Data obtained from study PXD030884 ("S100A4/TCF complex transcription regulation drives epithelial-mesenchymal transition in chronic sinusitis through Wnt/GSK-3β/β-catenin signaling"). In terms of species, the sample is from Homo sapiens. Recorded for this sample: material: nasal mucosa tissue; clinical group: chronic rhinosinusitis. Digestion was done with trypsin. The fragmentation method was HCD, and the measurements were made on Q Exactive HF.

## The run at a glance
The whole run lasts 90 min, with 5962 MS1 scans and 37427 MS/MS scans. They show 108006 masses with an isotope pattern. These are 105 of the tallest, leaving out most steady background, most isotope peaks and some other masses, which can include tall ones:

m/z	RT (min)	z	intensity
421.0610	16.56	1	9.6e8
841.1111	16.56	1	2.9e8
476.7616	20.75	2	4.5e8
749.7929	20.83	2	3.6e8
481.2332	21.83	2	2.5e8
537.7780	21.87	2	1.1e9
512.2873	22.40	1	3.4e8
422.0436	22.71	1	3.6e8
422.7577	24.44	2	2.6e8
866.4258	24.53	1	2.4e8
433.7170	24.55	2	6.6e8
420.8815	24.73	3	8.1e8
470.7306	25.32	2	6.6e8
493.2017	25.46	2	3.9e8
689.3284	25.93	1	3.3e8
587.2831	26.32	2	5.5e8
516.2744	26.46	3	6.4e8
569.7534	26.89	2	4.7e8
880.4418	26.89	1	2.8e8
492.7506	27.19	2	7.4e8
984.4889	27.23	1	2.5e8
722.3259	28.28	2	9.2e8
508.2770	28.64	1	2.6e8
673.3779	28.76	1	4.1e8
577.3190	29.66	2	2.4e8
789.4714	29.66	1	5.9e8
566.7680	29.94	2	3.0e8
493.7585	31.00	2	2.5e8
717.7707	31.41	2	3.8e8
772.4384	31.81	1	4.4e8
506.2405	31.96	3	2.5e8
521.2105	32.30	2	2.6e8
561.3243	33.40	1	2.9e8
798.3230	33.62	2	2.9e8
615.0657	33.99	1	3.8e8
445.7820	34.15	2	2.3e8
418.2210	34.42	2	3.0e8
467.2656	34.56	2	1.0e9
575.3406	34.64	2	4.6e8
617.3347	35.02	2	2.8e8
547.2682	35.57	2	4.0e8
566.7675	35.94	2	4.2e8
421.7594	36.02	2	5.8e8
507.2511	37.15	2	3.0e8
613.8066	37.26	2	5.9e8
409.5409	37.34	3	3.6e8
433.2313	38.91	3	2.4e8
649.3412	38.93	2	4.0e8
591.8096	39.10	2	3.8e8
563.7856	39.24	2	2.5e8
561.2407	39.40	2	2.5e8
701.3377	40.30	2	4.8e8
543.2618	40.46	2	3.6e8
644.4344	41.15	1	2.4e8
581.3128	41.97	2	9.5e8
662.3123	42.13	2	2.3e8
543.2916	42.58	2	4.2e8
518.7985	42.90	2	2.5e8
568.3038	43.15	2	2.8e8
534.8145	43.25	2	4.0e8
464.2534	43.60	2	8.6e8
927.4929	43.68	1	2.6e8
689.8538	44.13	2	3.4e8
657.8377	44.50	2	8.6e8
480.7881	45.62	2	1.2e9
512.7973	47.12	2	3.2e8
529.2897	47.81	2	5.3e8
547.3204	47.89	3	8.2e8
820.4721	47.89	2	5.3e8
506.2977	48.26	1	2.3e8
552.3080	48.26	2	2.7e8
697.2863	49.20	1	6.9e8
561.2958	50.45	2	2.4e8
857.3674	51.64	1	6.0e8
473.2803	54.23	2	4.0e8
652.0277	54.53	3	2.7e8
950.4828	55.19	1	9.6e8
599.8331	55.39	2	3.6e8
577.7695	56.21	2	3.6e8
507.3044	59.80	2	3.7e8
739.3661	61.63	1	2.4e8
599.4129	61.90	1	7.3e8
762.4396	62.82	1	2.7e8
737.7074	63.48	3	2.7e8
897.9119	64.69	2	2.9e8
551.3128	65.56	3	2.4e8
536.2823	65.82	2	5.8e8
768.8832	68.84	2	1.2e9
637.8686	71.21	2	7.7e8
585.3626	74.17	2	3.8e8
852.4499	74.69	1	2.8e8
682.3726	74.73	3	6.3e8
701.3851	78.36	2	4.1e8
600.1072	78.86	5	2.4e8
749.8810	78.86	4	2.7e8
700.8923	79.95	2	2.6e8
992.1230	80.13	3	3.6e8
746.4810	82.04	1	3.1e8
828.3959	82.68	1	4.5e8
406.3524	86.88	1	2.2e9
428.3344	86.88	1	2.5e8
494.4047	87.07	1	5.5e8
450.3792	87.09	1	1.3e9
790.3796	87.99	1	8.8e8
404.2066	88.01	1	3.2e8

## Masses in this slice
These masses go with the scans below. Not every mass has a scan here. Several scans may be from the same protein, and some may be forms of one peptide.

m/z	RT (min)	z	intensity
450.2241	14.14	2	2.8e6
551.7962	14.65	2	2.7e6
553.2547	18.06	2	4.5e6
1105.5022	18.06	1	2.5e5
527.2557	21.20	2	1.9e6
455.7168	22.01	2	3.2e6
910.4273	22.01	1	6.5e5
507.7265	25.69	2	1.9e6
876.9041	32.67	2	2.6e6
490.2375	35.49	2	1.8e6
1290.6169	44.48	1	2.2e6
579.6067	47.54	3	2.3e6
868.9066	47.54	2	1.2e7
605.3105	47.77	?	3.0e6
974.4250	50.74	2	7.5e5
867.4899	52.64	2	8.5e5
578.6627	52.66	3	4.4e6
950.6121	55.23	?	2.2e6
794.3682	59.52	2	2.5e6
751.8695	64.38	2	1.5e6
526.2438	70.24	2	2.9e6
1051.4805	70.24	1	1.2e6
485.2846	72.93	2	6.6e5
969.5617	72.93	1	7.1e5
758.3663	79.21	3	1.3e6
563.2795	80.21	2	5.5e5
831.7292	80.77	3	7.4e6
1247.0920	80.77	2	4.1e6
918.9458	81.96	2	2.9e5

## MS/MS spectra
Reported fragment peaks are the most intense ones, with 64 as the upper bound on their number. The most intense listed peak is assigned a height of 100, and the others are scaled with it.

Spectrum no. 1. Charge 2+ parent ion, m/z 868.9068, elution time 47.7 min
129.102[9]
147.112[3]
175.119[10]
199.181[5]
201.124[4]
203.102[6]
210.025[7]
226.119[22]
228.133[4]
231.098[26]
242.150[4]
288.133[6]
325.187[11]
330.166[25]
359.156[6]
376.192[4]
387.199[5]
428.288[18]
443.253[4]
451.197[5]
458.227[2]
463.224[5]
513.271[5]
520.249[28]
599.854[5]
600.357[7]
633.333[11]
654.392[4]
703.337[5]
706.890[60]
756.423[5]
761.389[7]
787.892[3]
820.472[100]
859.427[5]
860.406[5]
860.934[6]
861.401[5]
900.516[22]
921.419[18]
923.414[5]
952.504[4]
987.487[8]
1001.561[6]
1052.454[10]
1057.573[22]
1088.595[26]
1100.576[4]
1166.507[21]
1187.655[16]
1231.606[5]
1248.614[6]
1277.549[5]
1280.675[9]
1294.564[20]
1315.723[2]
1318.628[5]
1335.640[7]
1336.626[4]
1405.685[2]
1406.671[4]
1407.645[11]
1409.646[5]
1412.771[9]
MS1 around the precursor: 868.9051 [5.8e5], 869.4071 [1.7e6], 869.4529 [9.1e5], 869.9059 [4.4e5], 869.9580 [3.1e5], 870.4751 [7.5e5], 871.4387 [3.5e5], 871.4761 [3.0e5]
Rank 1: TEVLQNMC[+57.0215]QIGSSNR
Probability: 99%
Protein: Fibrillin-1 (FBN1, P35555)
Annotated peaks:
175.119 → y1
203.102 → a2
231.098 → b2
330.166 → b3
376.192 → y3
443.253 → b4
463.224 → y4
520.249 → y5
633.333 → y6
761.389 → y7
921.419 → y8
1052.454 → y9
1166.507 → y10
1277.549 → y11-NH3
1294.564 → y11
1407.645 → y12

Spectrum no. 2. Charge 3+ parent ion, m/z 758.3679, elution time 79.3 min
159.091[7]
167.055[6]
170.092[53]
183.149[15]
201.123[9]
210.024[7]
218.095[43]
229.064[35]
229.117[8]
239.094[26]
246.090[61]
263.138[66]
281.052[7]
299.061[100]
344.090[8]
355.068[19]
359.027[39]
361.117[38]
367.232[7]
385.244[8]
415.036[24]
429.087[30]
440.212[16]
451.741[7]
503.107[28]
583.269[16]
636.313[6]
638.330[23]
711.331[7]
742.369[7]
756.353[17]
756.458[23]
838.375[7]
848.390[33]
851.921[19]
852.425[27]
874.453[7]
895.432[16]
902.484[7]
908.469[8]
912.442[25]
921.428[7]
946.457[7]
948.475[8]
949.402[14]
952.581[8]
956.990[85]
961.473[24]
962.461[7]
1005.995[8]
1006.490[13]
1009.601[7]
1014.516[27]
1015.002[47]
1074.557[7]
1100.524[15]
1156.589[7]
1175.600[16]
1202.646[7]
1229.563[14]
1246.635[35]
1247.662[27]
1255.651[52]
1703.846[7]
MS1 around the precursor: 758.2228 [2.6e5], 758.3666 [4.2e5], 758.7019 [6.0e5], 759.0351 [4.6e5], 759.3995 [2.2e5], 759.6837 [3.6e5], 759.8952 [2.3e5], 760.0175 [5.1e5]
Rank 1: NMDPLNDNIATLLHQSSDKF
Probability: 99%
Protein: Myosin-9 (MYH9, P35579)
Annotated peaks:
218.095 → a2
229.064 → b2-NH3
246.090 → b2
344.090 → b3-NH3
361.117 → b3
440.212 → int DPLN
583.269 → y5
638.330 → y17^3+
711.331 → y6
848.390 → y7
851.921 → y15^2+
852.425 → y15^2+ iso1
908.469 → y16^2+
948.475 → y17-NH3^2+
956.990 → y17^2+
961.473 → y8
1005.995 → y18-NH3^2+
1006.490 → y18-NH3^2+ iso1
1074.557 → y9
1175.600 → y10
1246.635 → y11

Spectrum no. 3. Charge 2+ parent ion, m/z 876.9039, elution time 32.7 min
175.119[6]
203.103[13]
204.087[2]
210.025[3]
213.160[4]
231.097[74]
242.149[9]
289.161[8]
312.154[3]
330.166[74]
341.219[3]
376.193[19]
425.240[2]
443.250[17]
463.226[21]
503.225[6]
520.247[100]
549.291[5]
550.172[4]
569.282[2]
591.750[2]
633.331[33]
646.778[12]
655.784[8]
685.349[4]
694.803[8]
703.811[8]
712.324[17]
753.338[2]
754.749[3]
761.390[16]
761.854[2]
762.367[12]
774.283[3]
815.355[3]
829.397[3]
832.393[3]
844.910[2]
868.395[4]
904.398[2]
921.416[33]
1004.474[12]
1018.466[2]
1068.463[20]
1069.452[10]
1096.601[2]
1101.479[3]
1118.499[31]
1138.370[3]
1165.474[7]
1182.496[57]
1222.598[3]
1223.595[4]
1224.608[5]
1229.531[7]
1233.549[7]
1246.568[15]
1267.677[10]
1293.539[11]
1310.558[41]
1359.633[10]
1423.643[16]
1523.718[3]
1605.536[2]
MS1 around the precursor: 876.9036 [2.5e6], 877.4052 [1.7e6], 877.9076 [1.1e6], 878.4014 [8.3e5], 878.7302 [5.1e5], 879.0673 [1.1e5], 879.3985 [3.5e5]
Relative to scan 1, the neutral mass is about 15.99 Da heavier. Recurring here: scan 1's b4, y1, y3, y4, y5, y6, y7 and y8. Moved by the same mass: that scan's y9 to 1068.463, y10 to 1182.496, y11 to 1310.558, y12 to 1423.643.
Rank 1: TEVLQNM[+15.9949]C[+57.0215]QIGSSNR
Probability: 99%
Protein: Fibrillin-1 (FBN1, P35555)
Annotated peaks:
175.119 → y1
203.103 → a2
213.160 → int VL
231.097 → b2
242.149 → int LQ
289.161 → y2
312.154 → b3-H2O
330.166 → b3
341.219 → int VLQ
376.193 → y3
425.240 → b4-H2O
443.250 → b4
463.226 → y4
503.225 → y5-NH3
520.247 → y5
550.172 → int QNM[+15.9949]C[+57.0215]
591.750 → y10^2+
633.331 → y6
646.778 → y11-H2O^2+
655.784 → y11^2+
685.349 → b6
703.811 → y12-NH3^2+
712.324 → y12^2+
753.338 → y13-NH3^2+
761.390 → y7
761.854 → y13^2+
815.355 → b7-NH3
832.393 → b7
844.910 → precursor-CH4SO^2+
868.395 → precursor-NH3^2+
904.398 → y8-NH3
921.416 → y8
1068.463 → y9
1118.499 → y10-CH4SO
1165.474 → y10-NH3
1182.496 → y10
1233.549 → b10
1293.539 → y11-NH3
1310.558 → y11
1423.643 → y12

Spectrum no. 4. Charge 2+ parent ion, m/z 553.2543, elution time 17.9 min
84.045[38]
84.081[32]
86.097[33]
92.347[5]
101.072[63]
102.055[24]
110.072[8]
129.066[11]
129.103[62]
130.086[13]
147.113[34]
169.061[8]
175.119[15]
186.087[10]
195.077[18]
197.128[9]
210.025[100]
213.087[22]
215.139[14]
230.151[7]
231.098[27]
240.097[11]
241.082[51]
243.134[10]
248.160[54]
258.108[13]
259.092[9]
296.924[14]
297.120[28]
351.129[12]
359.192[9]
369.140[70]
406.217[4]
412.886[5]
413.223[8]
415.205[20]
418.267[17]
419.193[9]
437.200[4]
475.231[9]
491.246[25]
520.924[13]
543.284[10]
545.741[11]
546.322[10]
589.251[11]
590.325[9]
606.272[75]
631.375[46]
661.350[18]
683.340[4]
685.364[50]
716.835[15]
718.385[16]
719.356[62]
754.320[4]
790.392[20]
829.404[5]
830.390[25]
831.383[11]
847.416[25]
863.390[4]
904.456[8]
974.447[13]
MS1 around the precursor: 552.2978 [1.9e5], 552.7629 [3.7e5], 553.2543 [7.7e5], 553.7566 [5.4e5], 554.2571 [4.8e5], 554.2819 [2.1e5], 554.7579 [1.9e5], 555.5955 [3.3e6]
Rank 1: EEQLDNETK
Probability: 99%
Protein: Myosin-9 (MYH9, P35579)
Annotated peaks:
84.045 → immonium E-H2O
84.081 → immonium K-NH3
86.097 → immonium L/I
101.072 → immonium Q
102.055 → a1
129.103 → y1-H2O
130.086 → y1-NH3
147.113 → y1
230.151 → y2-H2O
231.098 → a2
240.097 → int EQ-H2O
241.082 → b2-H2O
248.160 → y2
258.108 → int EQ
259.092 → b2
359.192 → y3-H2O
369.140 → b3-H2O
415.205 → y7-H2O^2+
491.246 → y4
589.251 → y5-NH3
606.272 → y5
719.356 → y6
829.404 → y7-H2O
830.390 → y7-NH3
847.416 → y7

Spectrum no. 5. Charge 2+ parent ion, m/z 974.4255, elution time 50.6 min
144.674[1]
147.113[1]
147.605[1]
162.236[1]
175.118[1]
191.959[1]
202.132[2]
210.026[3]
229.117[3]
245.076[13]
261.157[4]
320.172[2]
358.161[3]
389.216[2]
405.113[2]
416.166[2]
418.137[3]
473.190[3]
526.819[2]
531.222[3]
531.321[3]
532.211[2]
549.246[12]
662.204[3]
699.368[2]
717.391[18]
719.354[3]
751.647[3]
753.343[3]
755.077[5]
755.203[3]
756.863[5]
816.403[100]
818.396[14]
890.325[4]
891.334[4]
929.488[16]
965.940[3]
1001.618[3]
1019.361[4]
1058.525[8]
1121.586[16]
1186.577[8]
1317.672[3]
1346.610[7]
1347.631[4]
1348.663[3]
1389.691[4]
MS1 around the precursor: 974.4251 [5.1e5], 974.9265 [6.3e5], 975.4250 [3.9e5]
Rank 1: EDIDEC[+57.0215]QELPGLC[+57.0215]QGGK
Probability: 99%
Protein: Fibrillin-1 (FBN1, P35555)
Annotated peaks:
147.113 → y1
229.117 → int DI
245.076 → b2
261.157 → y3
358.161 → b3
389.216 → y4
418.137 → int EC[+57.0215]Q
473.190 → b4
531.222 → int C[+57.0215]QEL
532.211 → y5-NH3
549.246 → y5
719.354 → y7
816.403 → y8
890.325 → b7
891.334 → b7 iso1
929.488 → y9
1019.361 → b8
1058.525 → y10
1186.577 → y11
1346.610 → y12

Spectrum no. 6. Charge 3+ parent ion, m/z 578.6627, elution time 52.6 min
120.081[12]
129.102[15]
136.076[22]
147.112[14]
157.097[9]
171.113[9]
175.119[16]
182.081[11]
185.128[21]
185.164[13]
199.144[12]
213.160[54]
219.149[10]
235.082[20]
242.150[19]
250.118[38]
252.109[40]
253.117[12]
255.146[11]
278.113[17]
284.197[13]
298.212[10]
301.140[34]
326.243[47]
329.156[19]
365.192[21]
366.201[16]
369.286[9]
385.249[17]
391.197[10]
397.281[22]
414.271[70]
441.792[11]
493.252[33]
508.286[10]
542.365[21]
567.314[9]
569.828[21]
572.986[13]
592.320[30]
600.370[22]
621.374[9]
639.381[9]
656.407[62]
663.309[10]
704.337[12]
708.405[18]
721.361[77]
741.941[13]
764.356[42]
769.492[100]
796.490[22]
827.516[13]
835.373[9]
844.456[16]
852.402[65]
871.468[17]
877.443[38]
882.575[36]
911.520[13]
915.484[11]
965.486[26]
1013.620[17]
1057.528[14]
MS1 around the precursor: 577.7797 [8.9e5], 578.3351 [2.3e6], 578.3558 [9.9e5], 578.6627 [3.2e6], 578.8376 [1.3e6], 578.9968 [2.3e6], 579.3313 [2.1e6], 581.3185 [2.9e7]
Rank 1: NHLQVEMILNKPGLK
Probability: 99%
Protein: Aldo-keto reductase family 1 member B1 (AKR1B1, P15121)
Annotated peaks:
129.102 → y1-H2O
147.112 → y1
171.113 → int GL
235.082 → b2-NH3
242.150 → int LQ
252.109 → b2
365.192 → b3
385.249 → y7^2+
414.271 → y4
441.792 → y8^2+
493.252 → b4
542.365 → y5
572.986 → precursor-NH3^3+
592.320 → b5
639.381 → y6-NH3
656.407 → y6
704.337 → b6-NH3
721.361 → b6
741.941 → y13^2+
769.492 → y7
835.373 → b7-NH3
852.402 → b7
882.575 → y8
965.486 → b8
1013.620 → y9

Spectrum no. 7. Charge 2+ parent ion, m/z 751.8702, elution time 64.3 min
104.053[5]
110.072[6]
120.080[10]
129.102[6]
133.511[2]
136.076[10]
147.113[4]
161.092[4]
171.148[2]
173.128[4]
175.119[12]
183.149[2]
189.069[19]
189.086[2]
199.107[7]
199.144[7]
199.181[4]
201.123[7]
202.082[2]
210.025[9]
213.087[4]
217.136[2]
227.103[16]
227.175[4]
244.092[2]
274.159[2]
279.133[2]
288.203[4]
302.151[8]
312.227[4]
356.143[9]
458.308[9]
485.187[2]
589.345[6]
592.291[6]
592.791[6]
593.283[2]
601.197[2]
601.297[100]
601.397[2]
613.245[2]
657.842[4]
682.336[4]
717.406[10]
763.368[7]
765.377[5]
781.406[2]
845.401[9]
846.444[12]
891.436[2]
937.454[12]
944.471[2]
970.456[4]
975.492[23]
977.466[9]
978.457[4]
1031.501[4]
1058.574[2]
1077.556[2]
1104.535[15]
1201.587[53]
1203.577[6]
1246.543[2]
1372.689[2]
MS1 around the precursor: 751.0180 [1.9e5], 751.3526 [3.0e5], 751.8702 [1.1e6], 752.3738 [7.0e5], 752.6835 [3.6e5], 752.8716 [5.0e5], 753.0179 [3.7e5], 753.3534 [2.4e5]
Rank 1: MGIPEEEQMGLLR
Probability: 99%
Protein: Myosin-9 (MYH9, P35579)
Annotated peaks:
104.053 → immonium M
175.119 → y1
189.069 → b2
199.107 → int PE-CO
199.181 → int LL-CO
227.103 → int PE
227.175 → int LL
274.159 → a3
288.203 → y2
302.151 → b3
356.143 → int PEE
458.308 → y4
485.187 → int PEEE
589.345 → y5
592.291 → y10-H2O^2+
592.791 → y10-H2O^2+ iso1
601.297 → y10^2+
613.245 → int PEEEQ
657.842 → y11^2+
717.406 → y6
846.444 → y7
975.492 → y8
1104.535 → y9
1201.587 → y10

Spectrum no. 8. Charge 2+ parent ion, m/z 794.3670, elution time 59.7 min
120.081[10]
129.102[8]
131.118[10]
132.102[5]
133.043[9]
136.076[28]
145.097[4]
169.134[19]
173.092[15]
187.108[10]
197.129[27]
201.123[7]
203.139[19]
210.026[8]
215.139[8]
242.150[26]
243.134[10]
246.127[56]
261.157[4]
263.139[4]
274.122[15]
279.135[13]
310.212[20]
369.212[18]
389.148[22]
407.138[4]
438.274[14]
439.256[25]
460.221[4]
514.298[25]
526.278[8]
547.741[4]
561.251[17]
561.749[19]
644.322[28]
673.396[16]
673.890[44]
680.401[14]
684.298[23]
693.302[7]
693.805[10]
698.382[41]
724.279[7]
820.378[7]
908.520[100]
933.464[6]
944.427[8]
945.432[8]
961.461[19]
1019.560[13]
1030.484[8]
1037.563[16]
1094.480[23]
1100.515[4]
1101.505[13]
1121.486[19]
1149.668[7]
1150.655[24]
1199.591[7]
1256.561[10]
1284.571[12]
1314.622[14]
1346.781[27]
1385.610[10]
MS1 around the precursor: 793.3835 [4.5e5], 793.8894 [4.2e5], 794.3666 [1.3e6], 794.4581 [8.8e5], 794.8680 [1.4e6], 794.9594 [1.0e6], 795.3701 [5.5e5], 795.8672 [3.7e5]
Rank 1: C[+57.0215]IDVRPGYC[+57.0215]YTAL
Probability: 99%
Protein: Fibrillin-1 (FBN1, P35555)
Annotated peaks:
132.102 → y1
133.043 → a1
136.076 → immonium Y
203.139 → y2
246.127 → a2
274.122 → b2
389.148 → b3
561.251 → b9^2+
561.749 → b9^2+ iso1
644.322 → b5
684.298 → b11-H2O^2+
693.302 → b11^2+
693.805 → b11^2+ iso1
933.464 → a8
944.427 → y8
945.432 → y8 iso1
961.461 → b8
1100.515 → y9
1121.486 → b9
1199.591 → y10
1256.561 → a10
1284.571 → b10
1314.622 → y11
1385.610 → b11

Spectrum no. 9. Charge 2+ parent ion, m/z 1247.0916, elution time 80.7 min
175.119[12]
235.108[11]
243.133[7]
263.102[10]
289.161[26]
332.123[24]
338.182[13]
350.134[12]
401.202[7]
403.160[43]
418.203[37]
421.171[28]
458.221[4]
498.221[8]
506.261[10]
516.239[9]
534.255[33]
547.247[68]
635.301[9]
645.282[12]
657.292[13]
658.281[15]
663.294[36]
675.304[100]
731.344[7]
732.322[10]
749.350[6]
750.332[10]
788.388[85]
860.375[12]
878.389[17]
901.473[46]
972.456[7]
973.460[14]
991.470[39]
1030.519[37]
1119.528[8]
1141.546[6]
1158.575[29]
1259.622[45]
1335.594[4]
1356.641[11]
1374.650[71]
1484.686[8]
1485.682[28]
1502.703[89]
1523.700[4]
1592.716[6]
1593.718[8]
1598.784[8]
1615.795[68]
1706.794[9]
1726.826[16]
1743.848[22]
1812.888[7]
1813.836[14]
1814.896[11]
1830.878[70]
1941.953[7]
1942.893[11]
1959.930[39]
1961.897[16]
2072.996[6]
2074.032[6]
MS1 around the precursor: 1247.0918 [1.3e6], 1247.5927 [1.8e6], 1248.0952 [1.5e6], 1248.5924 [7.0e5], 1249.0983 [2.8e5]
Rank 1: DFSALESQLQDTQELLQEENR
Probability: 99%
Protein: Myosin-9 (MYH9, P35579)
Annotated peaks:
175.119 → y1
235.108 → a2
243.133 → int LE
263.102 → b2
289.161 → y2
332.123 → b3-H2O
350.134 → b3
401.202 → int SALE
403.160 → b4-H2O
418.203 → y3
421.171 → b4
458.221 → int LESQ
506.261 → a5
516.239 → b5-H2O
534.255 → b5
547.247 → y4
635.301 → a6
645.282 → b6-H2O
657.292 → y5-H2O
658.281 → y5-NH3
663.294 → b6
675.304 → y5
732.322 → b7-H2O
750.332 → b7
788.388 → y6
860.375 → b8-H2O
878.389 → b8
901.473 → y7
973.460 → b9-H2O
991.470 → b9
1030.519 → y8
1119.528 → b10
1141.546 → y9-NH3
1158.575 → y9
1259.622 → y10
1335.594 → b12
1356.641 → y11-H2O
1374.650 → y11
1484.686 → y12-H2O
1485.682 → y12-NH3
1502.703 → y12
1592.716 → b14
1593.718 → b14 iso1
1615.795 → y13
1726.826 → y14-NH3
1743.848 → y14
1813.836 → y15-NH3
1830.878 → y15
1942.893 → y16-NH3
1959.930 → y16
2072.996 → y17

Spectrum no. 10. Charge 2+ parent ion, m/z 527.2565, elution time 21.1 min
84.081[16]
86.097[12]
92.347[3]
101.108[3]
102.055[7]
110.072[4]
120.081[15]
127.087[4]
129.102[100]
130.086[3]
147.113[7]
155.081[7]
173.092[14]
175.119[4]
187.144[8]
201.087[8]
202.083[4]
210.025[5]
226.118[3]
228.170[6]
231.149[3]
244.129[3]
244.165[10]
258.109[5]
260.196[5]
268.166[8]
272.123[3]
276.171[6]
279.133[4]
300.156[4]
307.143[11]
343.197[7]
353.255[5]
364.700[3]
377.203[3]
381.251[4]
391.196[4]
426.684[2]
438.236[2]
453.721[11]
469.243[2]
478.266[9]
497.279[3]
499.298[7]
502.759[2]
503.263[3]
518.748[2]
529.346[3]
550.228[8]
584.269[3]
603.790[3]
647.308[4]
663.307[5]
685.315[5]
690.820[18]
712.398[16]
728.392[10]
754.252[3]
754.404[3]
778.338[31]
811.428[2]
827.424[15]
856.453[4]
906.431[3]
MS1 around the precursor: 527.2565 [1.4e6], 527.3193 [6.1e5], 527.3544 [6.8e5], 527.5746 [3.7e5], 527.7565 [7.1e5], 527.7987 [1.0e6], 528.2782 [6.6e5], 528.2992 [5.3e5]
Rank 1: FKDINEC[+57.0215]K
Probability: 99%
Protein: Fibrillin-1 (FBN1, P35555)
Annotated peaks:
84.081 → immonium K-NH3
86.097 → immonium L/I
101.108 → immonium K
102.055 → immonium E
120.081 → immonium F
129.102 → y1-H2O
130.086 → y1-NH3
147.113 → y1
244.129 → b4-NH3^2+
276.171 → b2
307.143 → y2
391.196 → b3
453.721 → y7^2+
550.228 → y4
663.307 → y5
778.338 → y6
906.431 → y7

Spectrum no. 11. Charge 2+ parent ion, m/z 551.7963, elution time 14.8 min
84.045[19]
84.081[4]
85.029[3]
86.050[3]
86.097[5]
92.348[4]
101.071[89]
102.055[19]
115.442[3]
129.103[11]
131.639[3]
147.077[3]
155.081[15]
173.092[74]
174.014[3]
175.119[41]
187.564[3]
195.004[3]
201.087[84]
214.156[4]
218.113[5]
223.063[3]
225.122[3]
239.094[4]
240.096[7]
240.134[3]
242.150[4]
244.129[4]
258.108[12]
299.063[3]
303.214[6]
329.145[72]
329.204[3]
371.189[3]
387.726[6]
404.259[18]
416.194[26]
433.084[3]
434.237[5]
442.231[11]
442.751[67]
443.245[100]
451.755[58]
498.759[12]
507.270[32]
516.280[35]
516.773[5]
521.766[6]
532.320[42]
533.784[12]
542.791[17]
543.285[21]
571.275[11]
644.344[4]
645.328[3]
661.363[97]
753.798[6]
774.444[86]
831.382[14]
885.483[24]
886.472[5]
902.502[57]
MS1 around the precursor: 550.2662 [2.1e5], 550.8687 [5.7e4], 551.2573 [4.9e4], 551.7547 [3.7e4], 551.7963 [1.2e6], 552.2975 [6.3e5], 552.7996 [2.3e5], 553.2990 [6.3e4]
Rank 1: AEQLEQTKR
Probability: 99%
Protein: Myosin-9 (MYH9, P35579)
Annotated peaks:
84.045 → immonium E-H2O
84.081 → immonium K-NH3
86.097 → immonium L/I
101.071 → immonium Q
102.055 → immonium E
173.092 → a2
175.119 → y1
201.087 → b2
214.156 → int QL-CO
240.096 → int EQ-H2O
242.150 → int QL
258.108 → int EQ
303.214 → y2
329.145 → b3
387.726 → y6^2+
404.259 → y3
442.231 → b4
442.751 → y7-H2O^2+
443.245 → y7-NH3^2+
451.755 → y7^2+
507.270 → y8-H2O^2+
516.280 → y8^2+
532.320 → y4
542.791 → precursor-H2O^2+
543.285 → precursor-NH3^2+
571.275 → b5
661.363 → y5
774.444 → y6
885.483 → y7-NH3
902.502 → y7

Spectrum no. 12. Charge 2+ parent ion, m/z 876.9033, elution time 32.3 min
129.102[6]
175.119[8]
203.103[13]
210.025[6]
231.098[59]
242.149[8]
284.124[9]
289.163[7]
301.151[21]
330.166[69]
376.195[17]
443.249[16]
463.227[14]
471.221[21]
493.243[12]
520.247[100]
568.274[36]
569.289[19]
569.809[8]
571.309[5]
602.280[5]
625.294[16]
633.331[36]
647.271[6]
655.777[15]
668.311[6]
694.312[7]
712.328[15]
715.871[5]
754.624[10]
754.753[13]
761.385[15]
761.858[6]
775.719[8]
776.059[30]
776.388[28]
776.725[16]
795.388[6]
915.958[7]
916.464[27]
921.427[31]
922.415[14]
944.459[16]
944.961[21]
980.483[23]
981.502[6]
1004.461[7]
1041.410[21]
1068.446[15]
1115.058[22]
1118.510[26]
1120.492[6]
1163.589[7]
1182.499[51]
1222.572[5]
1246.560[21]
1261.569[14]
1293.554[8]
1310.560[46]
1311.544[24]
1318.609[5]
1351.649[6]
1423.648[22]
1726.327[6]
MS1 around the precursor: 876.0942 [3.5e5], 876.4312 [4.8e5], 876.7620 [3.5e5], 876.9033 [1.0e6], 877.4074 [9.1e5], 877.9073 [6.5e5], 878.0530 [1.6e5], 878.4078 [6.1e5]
The same precursor as scan 3 and at about the same time. The peaks in common include scan 3's y8, y9, y10, y11, y11^2+, y12, y12^2+ and y13^2+.
Rank 1: TEVLQNM[+15.9949]C[+57.0215]QIGSSNR
Probability: 99%
Protein: Fibrillin-1 (FBN1, P35555)
Annotated peaks:
175.119 → y1
203.103 → a2
231.098 → b2
242.149 → int LQ
289.163 → y2
330.166 → b3
376.195 → y3
443.249 → b4
463.227 → y4
520.247 → y5
571.309 → b5
633.331 → y6
647.271 → y11-NH3^2+
655.777 → y11^2+
712.328 → y12^2+
761.385 → y7
761.858 → y13^2+
921.427 → y8
1004.461 → y9-CH4SO
1068.446 → y9
1182.499 → y10
1246.560 → y11-CH4SO
1310.560 → y11
1423.648 → y12

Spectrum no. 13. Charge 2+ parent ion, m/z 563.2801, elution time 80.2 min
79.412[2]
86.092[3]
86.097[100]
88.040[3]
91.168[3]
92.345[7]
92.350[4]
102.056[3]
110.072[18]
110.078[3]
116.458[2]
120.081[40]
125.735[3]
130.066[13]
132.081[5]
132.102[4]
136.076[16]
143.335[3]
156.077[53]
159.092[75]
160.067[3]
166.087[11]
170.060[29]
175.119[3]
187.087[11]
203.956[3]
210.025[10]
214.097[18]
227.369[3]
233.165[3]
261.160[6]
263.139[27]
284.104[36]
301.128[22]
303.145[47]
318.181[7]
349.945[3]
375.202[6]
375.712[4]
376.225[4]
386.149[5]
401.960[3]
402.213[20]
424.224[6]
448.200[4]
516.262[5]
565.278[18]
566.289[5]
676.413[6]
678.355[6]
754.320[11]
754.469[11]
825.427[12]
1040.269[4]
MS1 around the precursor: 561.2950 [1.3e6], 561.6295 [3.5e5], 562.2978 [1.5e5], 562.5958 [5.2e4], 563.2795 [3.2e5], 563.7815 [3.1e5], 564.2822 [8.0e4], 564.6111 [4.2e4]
Rank 1: WNFIYVFH
Probability: 99%
Protein: Transmembrane glycoprotein NMB (GPNMB, Q14956)
Annotated peaks:
86.097 → immonium L/I
110.072 → immonium H
120.081 → immonium F
136.076 → immonium Y
156.077 → y1
159.092 → immonium W
233.165 → int FI-CO
261.160 → int FI
263.139 → int YV
284.104 → b2-NH3
301.128 → b2
303.145 → y2
375.202 → int NFI
376.225 → int IYV
402.213 → y3
424.224 → int FIY
448.200 → b3
565.278 → y4
678.355 → y5
825.427 → y6

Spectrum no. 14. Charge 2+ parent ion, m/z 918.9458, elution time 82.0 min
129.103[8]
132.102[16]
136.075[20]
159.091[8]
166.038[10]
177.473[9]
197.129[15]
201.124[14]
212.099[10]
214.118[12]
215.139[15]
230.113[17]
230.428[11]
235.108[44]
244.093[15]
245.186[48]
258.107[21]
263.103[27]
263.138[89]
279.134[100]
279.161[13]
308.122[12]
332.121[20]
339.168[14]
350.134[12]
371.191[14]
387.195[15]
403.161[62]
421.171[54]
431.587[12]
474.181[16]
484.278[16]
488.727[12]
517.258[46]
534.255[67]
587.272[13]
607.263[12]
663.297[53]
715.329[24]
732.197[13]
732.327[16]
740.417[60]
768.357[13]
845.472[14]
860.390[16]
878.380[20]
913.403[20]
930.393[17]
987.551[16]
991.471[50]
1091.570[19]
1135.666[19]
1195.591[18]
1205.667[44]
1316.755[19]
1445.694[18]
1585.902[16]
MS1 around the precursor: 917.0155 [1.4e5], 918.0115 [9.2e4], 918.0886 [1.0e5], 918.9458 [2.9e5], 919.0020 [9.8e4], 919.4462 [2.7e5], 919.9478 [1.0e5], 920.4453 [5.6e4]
Compared with scan 9, this peptide measures about 656.29 Da lighter. Shared peaks include scan 9's b2, b3, b4, b5, b6, b8 and b9. Shifted by that mass: that scan's y7 to 245.186 (y2 here).
Rank 1: DFSALESQLQDTQELL
Probability: 99%
Protein: Myosin-9 (MYH9, P35579)
Annotated peaks:
132.102 → y1
235.108 → a2
245.186 → y2
263.103 → b2
332.121 → b3-H2O
350.134 → b3
371.191 → int QEL
403.161 → b4-H2O
421.171 → b4
474.181 → int DTQE
484.278 → y4-H2O
534.255 → b5
663.297 → b6
878.380 → b8
991.471 → b9

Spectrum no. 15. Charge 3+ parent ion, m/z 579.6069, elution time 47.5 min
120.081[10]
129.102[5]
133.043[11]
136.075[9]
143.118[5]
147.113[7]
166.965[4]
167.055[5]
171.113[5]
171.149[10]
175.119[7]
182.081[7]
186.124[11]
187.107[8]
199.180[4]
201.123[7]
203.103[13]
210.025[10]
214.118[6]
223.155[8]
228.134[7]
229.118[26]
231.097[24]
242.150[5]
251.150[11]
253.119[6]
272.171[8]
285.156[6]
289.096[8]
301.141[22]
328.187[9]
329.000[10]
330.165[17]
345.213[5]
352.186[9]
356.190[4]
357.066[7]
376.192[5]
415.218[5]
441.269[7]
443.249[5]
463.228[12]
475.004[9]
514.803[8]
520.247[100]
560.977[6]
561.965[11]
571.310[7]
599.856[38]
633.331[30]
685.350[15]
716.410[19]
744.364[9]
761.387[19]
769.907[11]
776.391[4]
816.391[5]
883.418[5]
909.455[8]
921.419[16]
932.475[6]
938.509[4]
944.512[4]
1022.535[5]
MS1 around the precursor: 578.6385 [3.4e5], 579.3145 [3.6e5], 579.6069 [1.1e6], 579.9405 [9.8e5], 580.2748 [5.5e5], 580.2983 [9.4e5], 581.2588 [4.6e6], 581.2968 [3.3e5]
Same neutral mass as scan 1, in a different charge state and at about the same time. Shared peaks include scan 1's b4, y1, y3, y4, y5, y6, y7 and y8.
Rank 1: TEVLQNMC[+57.0215]QIGSSNR
Probability: 99%
Protein: Fibrillin-1 (FBN1, P35555)
Annotated peaks:
133.043 → immonium C(cam)
175.119 → y1
203.103 → a2
231.097 → b2
330.165 → b3
356.190 → int LQN
376.192 → y3
443.249 → b4
463.228 → y4
520.247 → y5
571.310 → b5
633.331 → y6
685.350 → b6
744.364 → y7-NH3
761.387 → y7
816.391 → b7
921.419 → y8

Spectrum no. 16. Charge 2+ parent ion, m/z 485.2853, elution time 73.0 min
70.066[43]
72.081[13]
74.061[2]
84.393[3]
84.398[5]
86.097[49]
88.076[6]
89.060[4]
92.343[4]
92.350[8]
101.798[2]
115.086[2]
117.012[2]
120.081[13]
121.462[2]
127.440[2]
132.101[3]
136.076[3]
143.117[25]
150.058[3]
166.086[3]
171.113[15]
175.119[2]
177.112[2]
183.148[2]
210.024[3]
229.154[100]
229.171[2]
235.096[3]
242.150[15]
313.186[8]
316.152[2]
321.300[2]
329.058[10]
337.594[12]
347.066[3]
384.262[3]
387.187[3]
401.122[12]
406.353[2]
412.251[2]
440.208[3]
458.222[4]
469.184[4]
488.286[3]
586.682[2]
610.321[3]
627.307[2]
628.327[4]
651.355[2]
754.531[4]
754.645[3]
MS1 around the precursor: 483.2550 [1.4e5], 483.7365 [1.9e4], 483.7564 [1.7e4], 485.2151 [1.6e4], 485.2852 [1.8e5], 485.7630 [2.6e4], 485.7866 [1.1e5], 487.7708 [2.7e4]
Rank 1: GIAAVTDIPL
Probability: 99%
Protein: Acid ceramidase (ASAH1, Q13510)
Annotated peaks:
70.066 → immonium P
72.081 → immonium V
74.061 → immonium T
86.097 → immonium L/I
132.101 → y1
143.117 → a2
171.113 → b2
229.154 → y2
242.150 → b3
313.186 → b4
316.152 → int VTD
384.262 → a5
387.187 → int AVTD
412.251 → b5
610.321 → b7-H2O
628.327 → b7

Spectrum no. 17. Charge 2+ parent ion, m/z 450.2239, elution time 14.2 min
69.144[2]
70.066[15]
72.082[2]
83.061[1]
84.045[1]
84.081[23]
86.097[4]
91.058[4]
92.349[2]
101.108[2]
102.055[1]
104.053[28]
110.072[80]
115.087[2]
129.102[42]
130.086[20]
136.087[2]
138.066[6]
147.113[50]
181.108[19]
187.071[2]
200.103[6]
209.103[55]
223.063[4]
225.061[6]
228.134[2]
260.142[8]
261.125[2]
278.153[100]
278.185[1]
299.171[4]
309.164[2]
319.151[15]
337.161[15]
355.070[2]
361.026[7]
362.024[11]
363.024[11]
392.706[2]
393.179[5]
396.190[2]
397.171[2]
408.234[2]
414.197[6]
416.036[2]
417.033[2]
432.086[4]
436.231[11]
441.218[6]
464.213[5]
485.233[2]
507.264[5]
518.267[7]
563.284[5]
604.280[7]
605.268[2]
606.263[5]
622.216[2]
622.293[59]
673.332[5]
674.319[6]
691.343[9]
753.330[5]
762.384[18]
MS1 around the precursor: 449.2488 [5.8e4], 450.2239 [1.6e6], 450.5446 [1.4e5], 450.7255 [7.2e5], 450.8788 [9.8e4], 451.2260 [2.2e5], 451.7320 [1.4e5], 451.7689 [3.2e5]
Rank 1: HAQVADMK
Probability: 99%
Protein: Myosin-9 (MYH9, P35579)
Annotated peaks:
72.082 → immonium V
84.045 → immonium Q-NH3
84.081 → immonium K-NH3
101.108 → immonium K
104.053 → immonium M
110.072 → immonium H
129.102 → y1-H2O
130.086 → y1-NH3
147.113 → y1
181.108 → a2
187.071 → int AD
200.103 → int AQ
209.103 → b2
228.134 → int QV
260.142 → y2-H2O
261.125 → y2-NH3
278.153 → y2
299.171 → int AQV
309.164 → a3
319.151 → b3-H2O
337.161 → b3
393.179 → y3
408.234 → a4
414.197 → int QVAD
436.231 → b4
441.218 → precursor-H2O^2+
464.213 → y4
507.264 → b5
563.284 → y5
604.280 → b6-H2O
605.268 → b6-NH3
622.293 → b6
673.332 → y6-H2O
674.319 → y6-NH3
691.343 → y6
753.330 → b7
762.384 → y7

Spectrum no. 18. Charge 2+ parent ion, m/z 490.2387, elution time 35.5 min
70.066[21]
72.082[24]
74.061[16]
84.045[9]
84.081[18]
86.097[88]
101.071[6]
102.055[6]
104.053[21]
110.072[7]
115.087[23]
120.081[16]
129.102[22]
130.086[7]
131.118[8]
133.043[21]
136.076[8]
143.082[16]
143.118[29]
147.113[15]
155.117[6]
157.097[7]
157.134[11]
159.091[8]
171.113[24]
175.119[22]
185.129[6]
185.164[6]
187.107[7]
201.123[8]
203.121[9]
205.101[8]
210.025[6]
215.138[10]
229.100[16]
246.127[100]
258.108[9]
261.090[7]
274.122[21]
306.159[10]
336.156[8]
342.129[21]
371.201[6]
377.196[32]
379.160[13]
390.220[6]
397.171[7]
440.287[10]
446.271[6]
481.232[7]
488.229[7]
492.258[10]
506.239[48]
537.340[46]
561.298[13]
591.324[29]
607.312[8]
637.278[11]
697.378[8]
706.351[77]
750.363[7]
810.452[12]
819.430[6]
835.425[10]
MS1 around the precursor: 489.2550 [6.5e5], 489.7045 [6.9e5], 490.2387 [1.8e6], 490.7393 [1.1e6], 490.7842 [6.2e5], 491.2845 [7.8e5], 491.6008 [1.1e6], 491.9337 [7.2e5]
Relative to scan 8, the neutral mass is about 608.26 Da lighter. The peaks in common include that scan's b2. Shifted by that mass: that scan's y9 to 492.258 (y4 here), y10 to 591.324 (y5 here), y11 to 706.351 (y6 here).
Rank 1: C[+57.0215]IDVRPGY
Probability: 98%
Protein: Fibrillin-1 (FBN1, P35555)
Annotated peaks:
70.066 → immonium P
72.082 → immonium V
86.097 → immonium L/I
133.043 → a1
136.076 → immonium Y
246.127 → a2
274.122 → b2
336.156 → y3
371.201 → int DVR
481.232 → precursor-H2O^2+
492.258 → y4
591.324 → y5
706.351 → y6
819.430 → y7

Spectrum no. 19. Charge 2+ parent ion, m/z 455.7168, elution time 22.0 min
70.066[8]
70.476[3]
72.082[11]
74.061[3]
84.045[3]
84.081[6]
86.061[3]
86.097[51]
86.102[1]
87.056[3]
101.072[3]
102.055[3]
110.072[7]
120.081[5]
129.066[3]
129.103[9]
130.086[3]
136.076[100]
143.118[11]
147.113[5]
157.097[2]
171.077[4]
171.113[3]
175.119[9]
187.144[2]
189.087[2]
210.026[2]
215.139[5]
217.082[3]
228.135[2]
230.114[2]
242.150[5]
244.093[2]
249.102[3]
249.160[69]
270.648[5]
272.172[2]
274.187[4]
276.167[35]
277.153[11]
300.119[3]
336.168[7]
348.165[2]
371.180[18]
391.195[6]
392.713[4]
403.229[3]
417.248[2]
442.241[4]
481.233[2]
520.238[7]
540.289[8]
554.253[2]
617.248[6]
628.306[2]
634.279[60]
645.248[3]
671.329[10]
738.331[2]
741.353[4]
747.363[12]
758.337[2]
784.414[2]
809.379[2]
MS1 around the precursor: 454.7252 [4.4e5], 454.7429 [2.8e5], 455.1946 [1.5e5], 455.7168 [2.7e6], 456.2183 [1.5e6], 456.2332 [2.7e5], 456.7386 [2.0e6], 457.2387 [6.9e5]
Rank 1: YLNEDTR
Probability: 95%
Protein: Fibrillin-1 (FBN1, P35555)
Annotated peaks:
74.061 → immonium T
84.045 → immonium E-H2O
86.097 → immonium L/I
87.056 → immonium N
102.055 → immonium E
136.076 → immonium Y
175.119 → y1
189.087 → int DT-CO
217.082 → int DT
228.135 → int LN
244.093 → int NE
249.160 → a2
276.167 → y2
277.153 → b2
391.195 → b3
520.238 → b4
634.279 → y5
747.363 → y6

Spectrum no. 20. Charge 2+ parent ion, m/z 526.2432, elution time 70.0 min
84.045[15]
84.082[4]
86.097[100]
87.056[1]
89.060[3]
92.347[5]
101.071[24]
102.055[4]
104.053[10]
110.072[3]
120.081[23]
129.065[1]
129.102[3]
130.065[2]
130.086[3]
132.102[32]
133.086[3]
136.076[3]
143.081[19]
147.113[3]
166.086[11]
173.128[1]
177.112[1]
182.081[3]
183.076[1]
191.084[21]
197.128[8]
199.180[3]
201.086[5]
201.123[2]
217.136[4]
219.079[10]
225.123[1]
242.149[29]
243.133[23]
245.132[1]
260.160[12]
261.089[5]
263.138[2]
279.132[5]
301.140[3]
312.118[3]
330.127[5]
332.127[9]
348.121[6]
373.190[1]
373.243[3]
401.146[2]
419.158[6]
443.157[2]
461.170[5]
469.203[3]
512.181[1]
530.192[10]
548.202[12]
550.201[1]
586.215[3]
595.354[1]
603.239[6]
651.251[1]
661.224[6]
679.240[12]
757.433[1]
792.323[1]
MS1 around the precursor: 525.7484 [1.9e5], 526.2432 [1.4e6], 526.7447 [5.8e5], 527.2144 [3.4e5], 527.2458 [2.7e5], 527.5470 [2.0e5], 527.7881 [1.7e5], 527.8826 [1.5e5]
Rank 1: SMEAEMIQL
Probability: 99%
Protein: Myosin-9 (MYH9, P35579)
Annotated peaks:
84.045 → immonium E-H2O
86.097 → immonium L/I
101.071 → immonium Q
102.055 → immonium E
104.053 → immonium M
132.102 → y1
183.076 → int EA-H2O
191.084 → a2
201.086 → int EA
217.136 → int MI-CO
219.079 → b2
242.149 → y2-H2O
243.133 → y2-NH3
245.132 → int MI
260.160 → y2
261.089 → int ME
312.118 → int EAE-H2O
330.127 → int EAE
332.127 → int MEA
348.121 → b3
373.190 → int MIQ
373.243 → y3
401.146 → b4-H2O
419.158 → b4
461.170 → int MEAE
530.192 → b5-H2O
548.202 → b5
661.224 → b6-H2O
679.240 → b6
792.323 → b7

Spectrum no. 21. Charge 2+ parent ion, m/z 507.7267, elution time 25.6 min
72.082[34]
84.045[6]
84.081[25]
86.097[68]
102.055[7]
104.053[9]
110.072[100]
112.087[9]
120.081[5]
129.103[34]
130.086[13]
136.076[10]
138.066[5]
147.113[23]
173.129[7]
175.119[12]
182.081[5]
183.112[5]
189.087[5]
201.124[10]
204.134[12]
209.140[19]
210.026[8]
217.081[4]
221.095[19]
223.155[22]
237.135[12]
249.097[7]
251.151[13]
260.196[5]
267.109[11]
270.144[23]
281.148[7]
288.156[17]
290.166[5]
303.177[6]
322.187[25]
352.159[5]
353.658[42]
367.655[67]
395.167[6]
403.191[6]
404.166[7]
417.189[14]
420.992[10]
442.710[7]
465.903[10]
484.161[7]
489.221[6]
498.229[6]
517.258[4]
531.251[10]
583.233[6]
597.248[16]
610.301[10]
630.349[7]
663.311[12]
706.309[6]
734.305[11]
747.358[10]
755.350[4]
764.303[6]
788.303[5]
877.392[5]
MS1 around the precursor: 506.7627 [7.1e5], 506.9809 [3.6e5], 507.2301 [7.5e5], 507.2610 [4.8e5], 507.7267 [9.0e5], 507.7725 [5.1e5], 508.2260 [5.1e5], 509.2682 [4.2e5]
Rank 1: HIDC[+57.0215]AHVY
Probability: 90%
Protein: Aldo-keto reductase family 1 member B1 (AKR1B1, P15121)
Annotated peaks:
72.082 → immonium V
86.097 → immonium L/I
110.072 → immonium H
136.076 → immonium Y
182.081 → y1
209.140 → int HV-CO
223.155 → a2
237.135 → int HV
251.151 → b2
281.148 → y2
367.655 → b6^2+
417.189 → b7^2+
484.161 → int DC[+57.0215]AH
597.248 → b5
706.309 → a6
734.305 → b6
764.303 → y6
877.392 → y7

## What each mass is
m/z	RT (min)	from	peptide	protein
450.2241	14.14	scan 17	HAQVADMK	MYH9
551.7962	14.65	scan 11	AEQLEQTKR	MYH9
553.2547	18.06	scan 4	EEQLDNETK	MYH9
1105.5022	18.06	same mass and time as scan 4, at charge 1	EEQLDNETK	MYH9
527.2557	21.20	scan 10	FKDINEC[+57.0215]K	FBN1
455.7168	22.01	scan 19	YLNEDTR	FBN1
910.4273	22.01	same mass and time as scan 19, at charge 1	YLNEDTR	FBN1
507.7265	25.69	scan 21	HIDC[+57.0215]AHVY	AKR1B1
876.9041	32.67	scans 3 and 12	TEVLQNM[+15.9949]C[+57.0215]QIGSSNR	FBN1
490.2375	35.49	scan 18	C[+57.0215]IDVRPGY	FBN1
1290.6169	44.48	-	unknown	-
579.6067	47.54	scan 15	TEVLQNMC[+57.0215]QIGSSNR	FBN1
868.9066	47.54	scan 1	TEVLQNMC[+57.0215]QIGSSNR	FBN1
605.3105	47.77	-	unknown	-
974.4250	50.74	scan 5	EDIDEC[+57.0215]QELPGLC[+57.0215]QGGK	FBN1
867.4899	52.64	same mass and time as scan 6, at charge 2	NHLQVEMILNKPGLK	AKR1B1
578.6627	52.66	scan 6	NHLQVEMILNKPGLK	AKR1B1
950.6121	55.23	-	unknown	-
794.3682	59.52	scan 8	C[+57.0215]IDVRPGYC[+57.0215]YTAL	FBN1
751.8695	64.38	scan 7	MGIPEEEQMGLLR	MYH9
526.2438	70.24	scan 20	SMEAEMIQL	MYH9
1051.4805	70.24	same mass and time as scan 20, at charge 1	SMEAEMIQL	MYH9
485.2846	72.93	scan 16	GIAAVTDIPL	ASAH1
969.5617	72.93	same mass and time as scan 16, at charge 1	GIAAVTDIPL	ASAH1
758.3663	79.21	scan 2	NMDPLNDNIATLLHQSSDKF	MYH9
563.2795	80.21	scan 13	WNFIYVFH	GPNMB
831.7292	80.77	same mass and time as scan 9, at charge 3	DFSALESQLQDTQELLQEENR	MYH9
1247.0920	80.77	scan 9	DFSALESQLQDTQELLQEENR	MYH9
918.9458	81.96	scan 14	DFSALESQLQDTQELL	MYH9

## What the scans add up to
- Scans 1, 3, 5, 8, 10, 12, 15, 18 and 19: 6 peptides of Fibrillin-1 (FBN1, P35555). These scans cover residues 328-340, 1026-1033, 1605-1621, 1638-1644 and 2341-2355 of its 2871 residues.
- Scans 2, 4, 7, 9, 11, 14, 17 and 20: 8 peptides of Myosin-9 (MYH9, P35579). These scans cover residues 329-341, 588-607, 1202-1210, 1302-1322, 1363-1370, 1677-1685 and 1820-1828 of its 1960 residues.
- Scans 6 and 21: 2 peptides of Aldo-keto reductase family 1 member B1 (AKR1B1, P15121). These scans cover residues 42-49 and 163-177 of its 316 residues.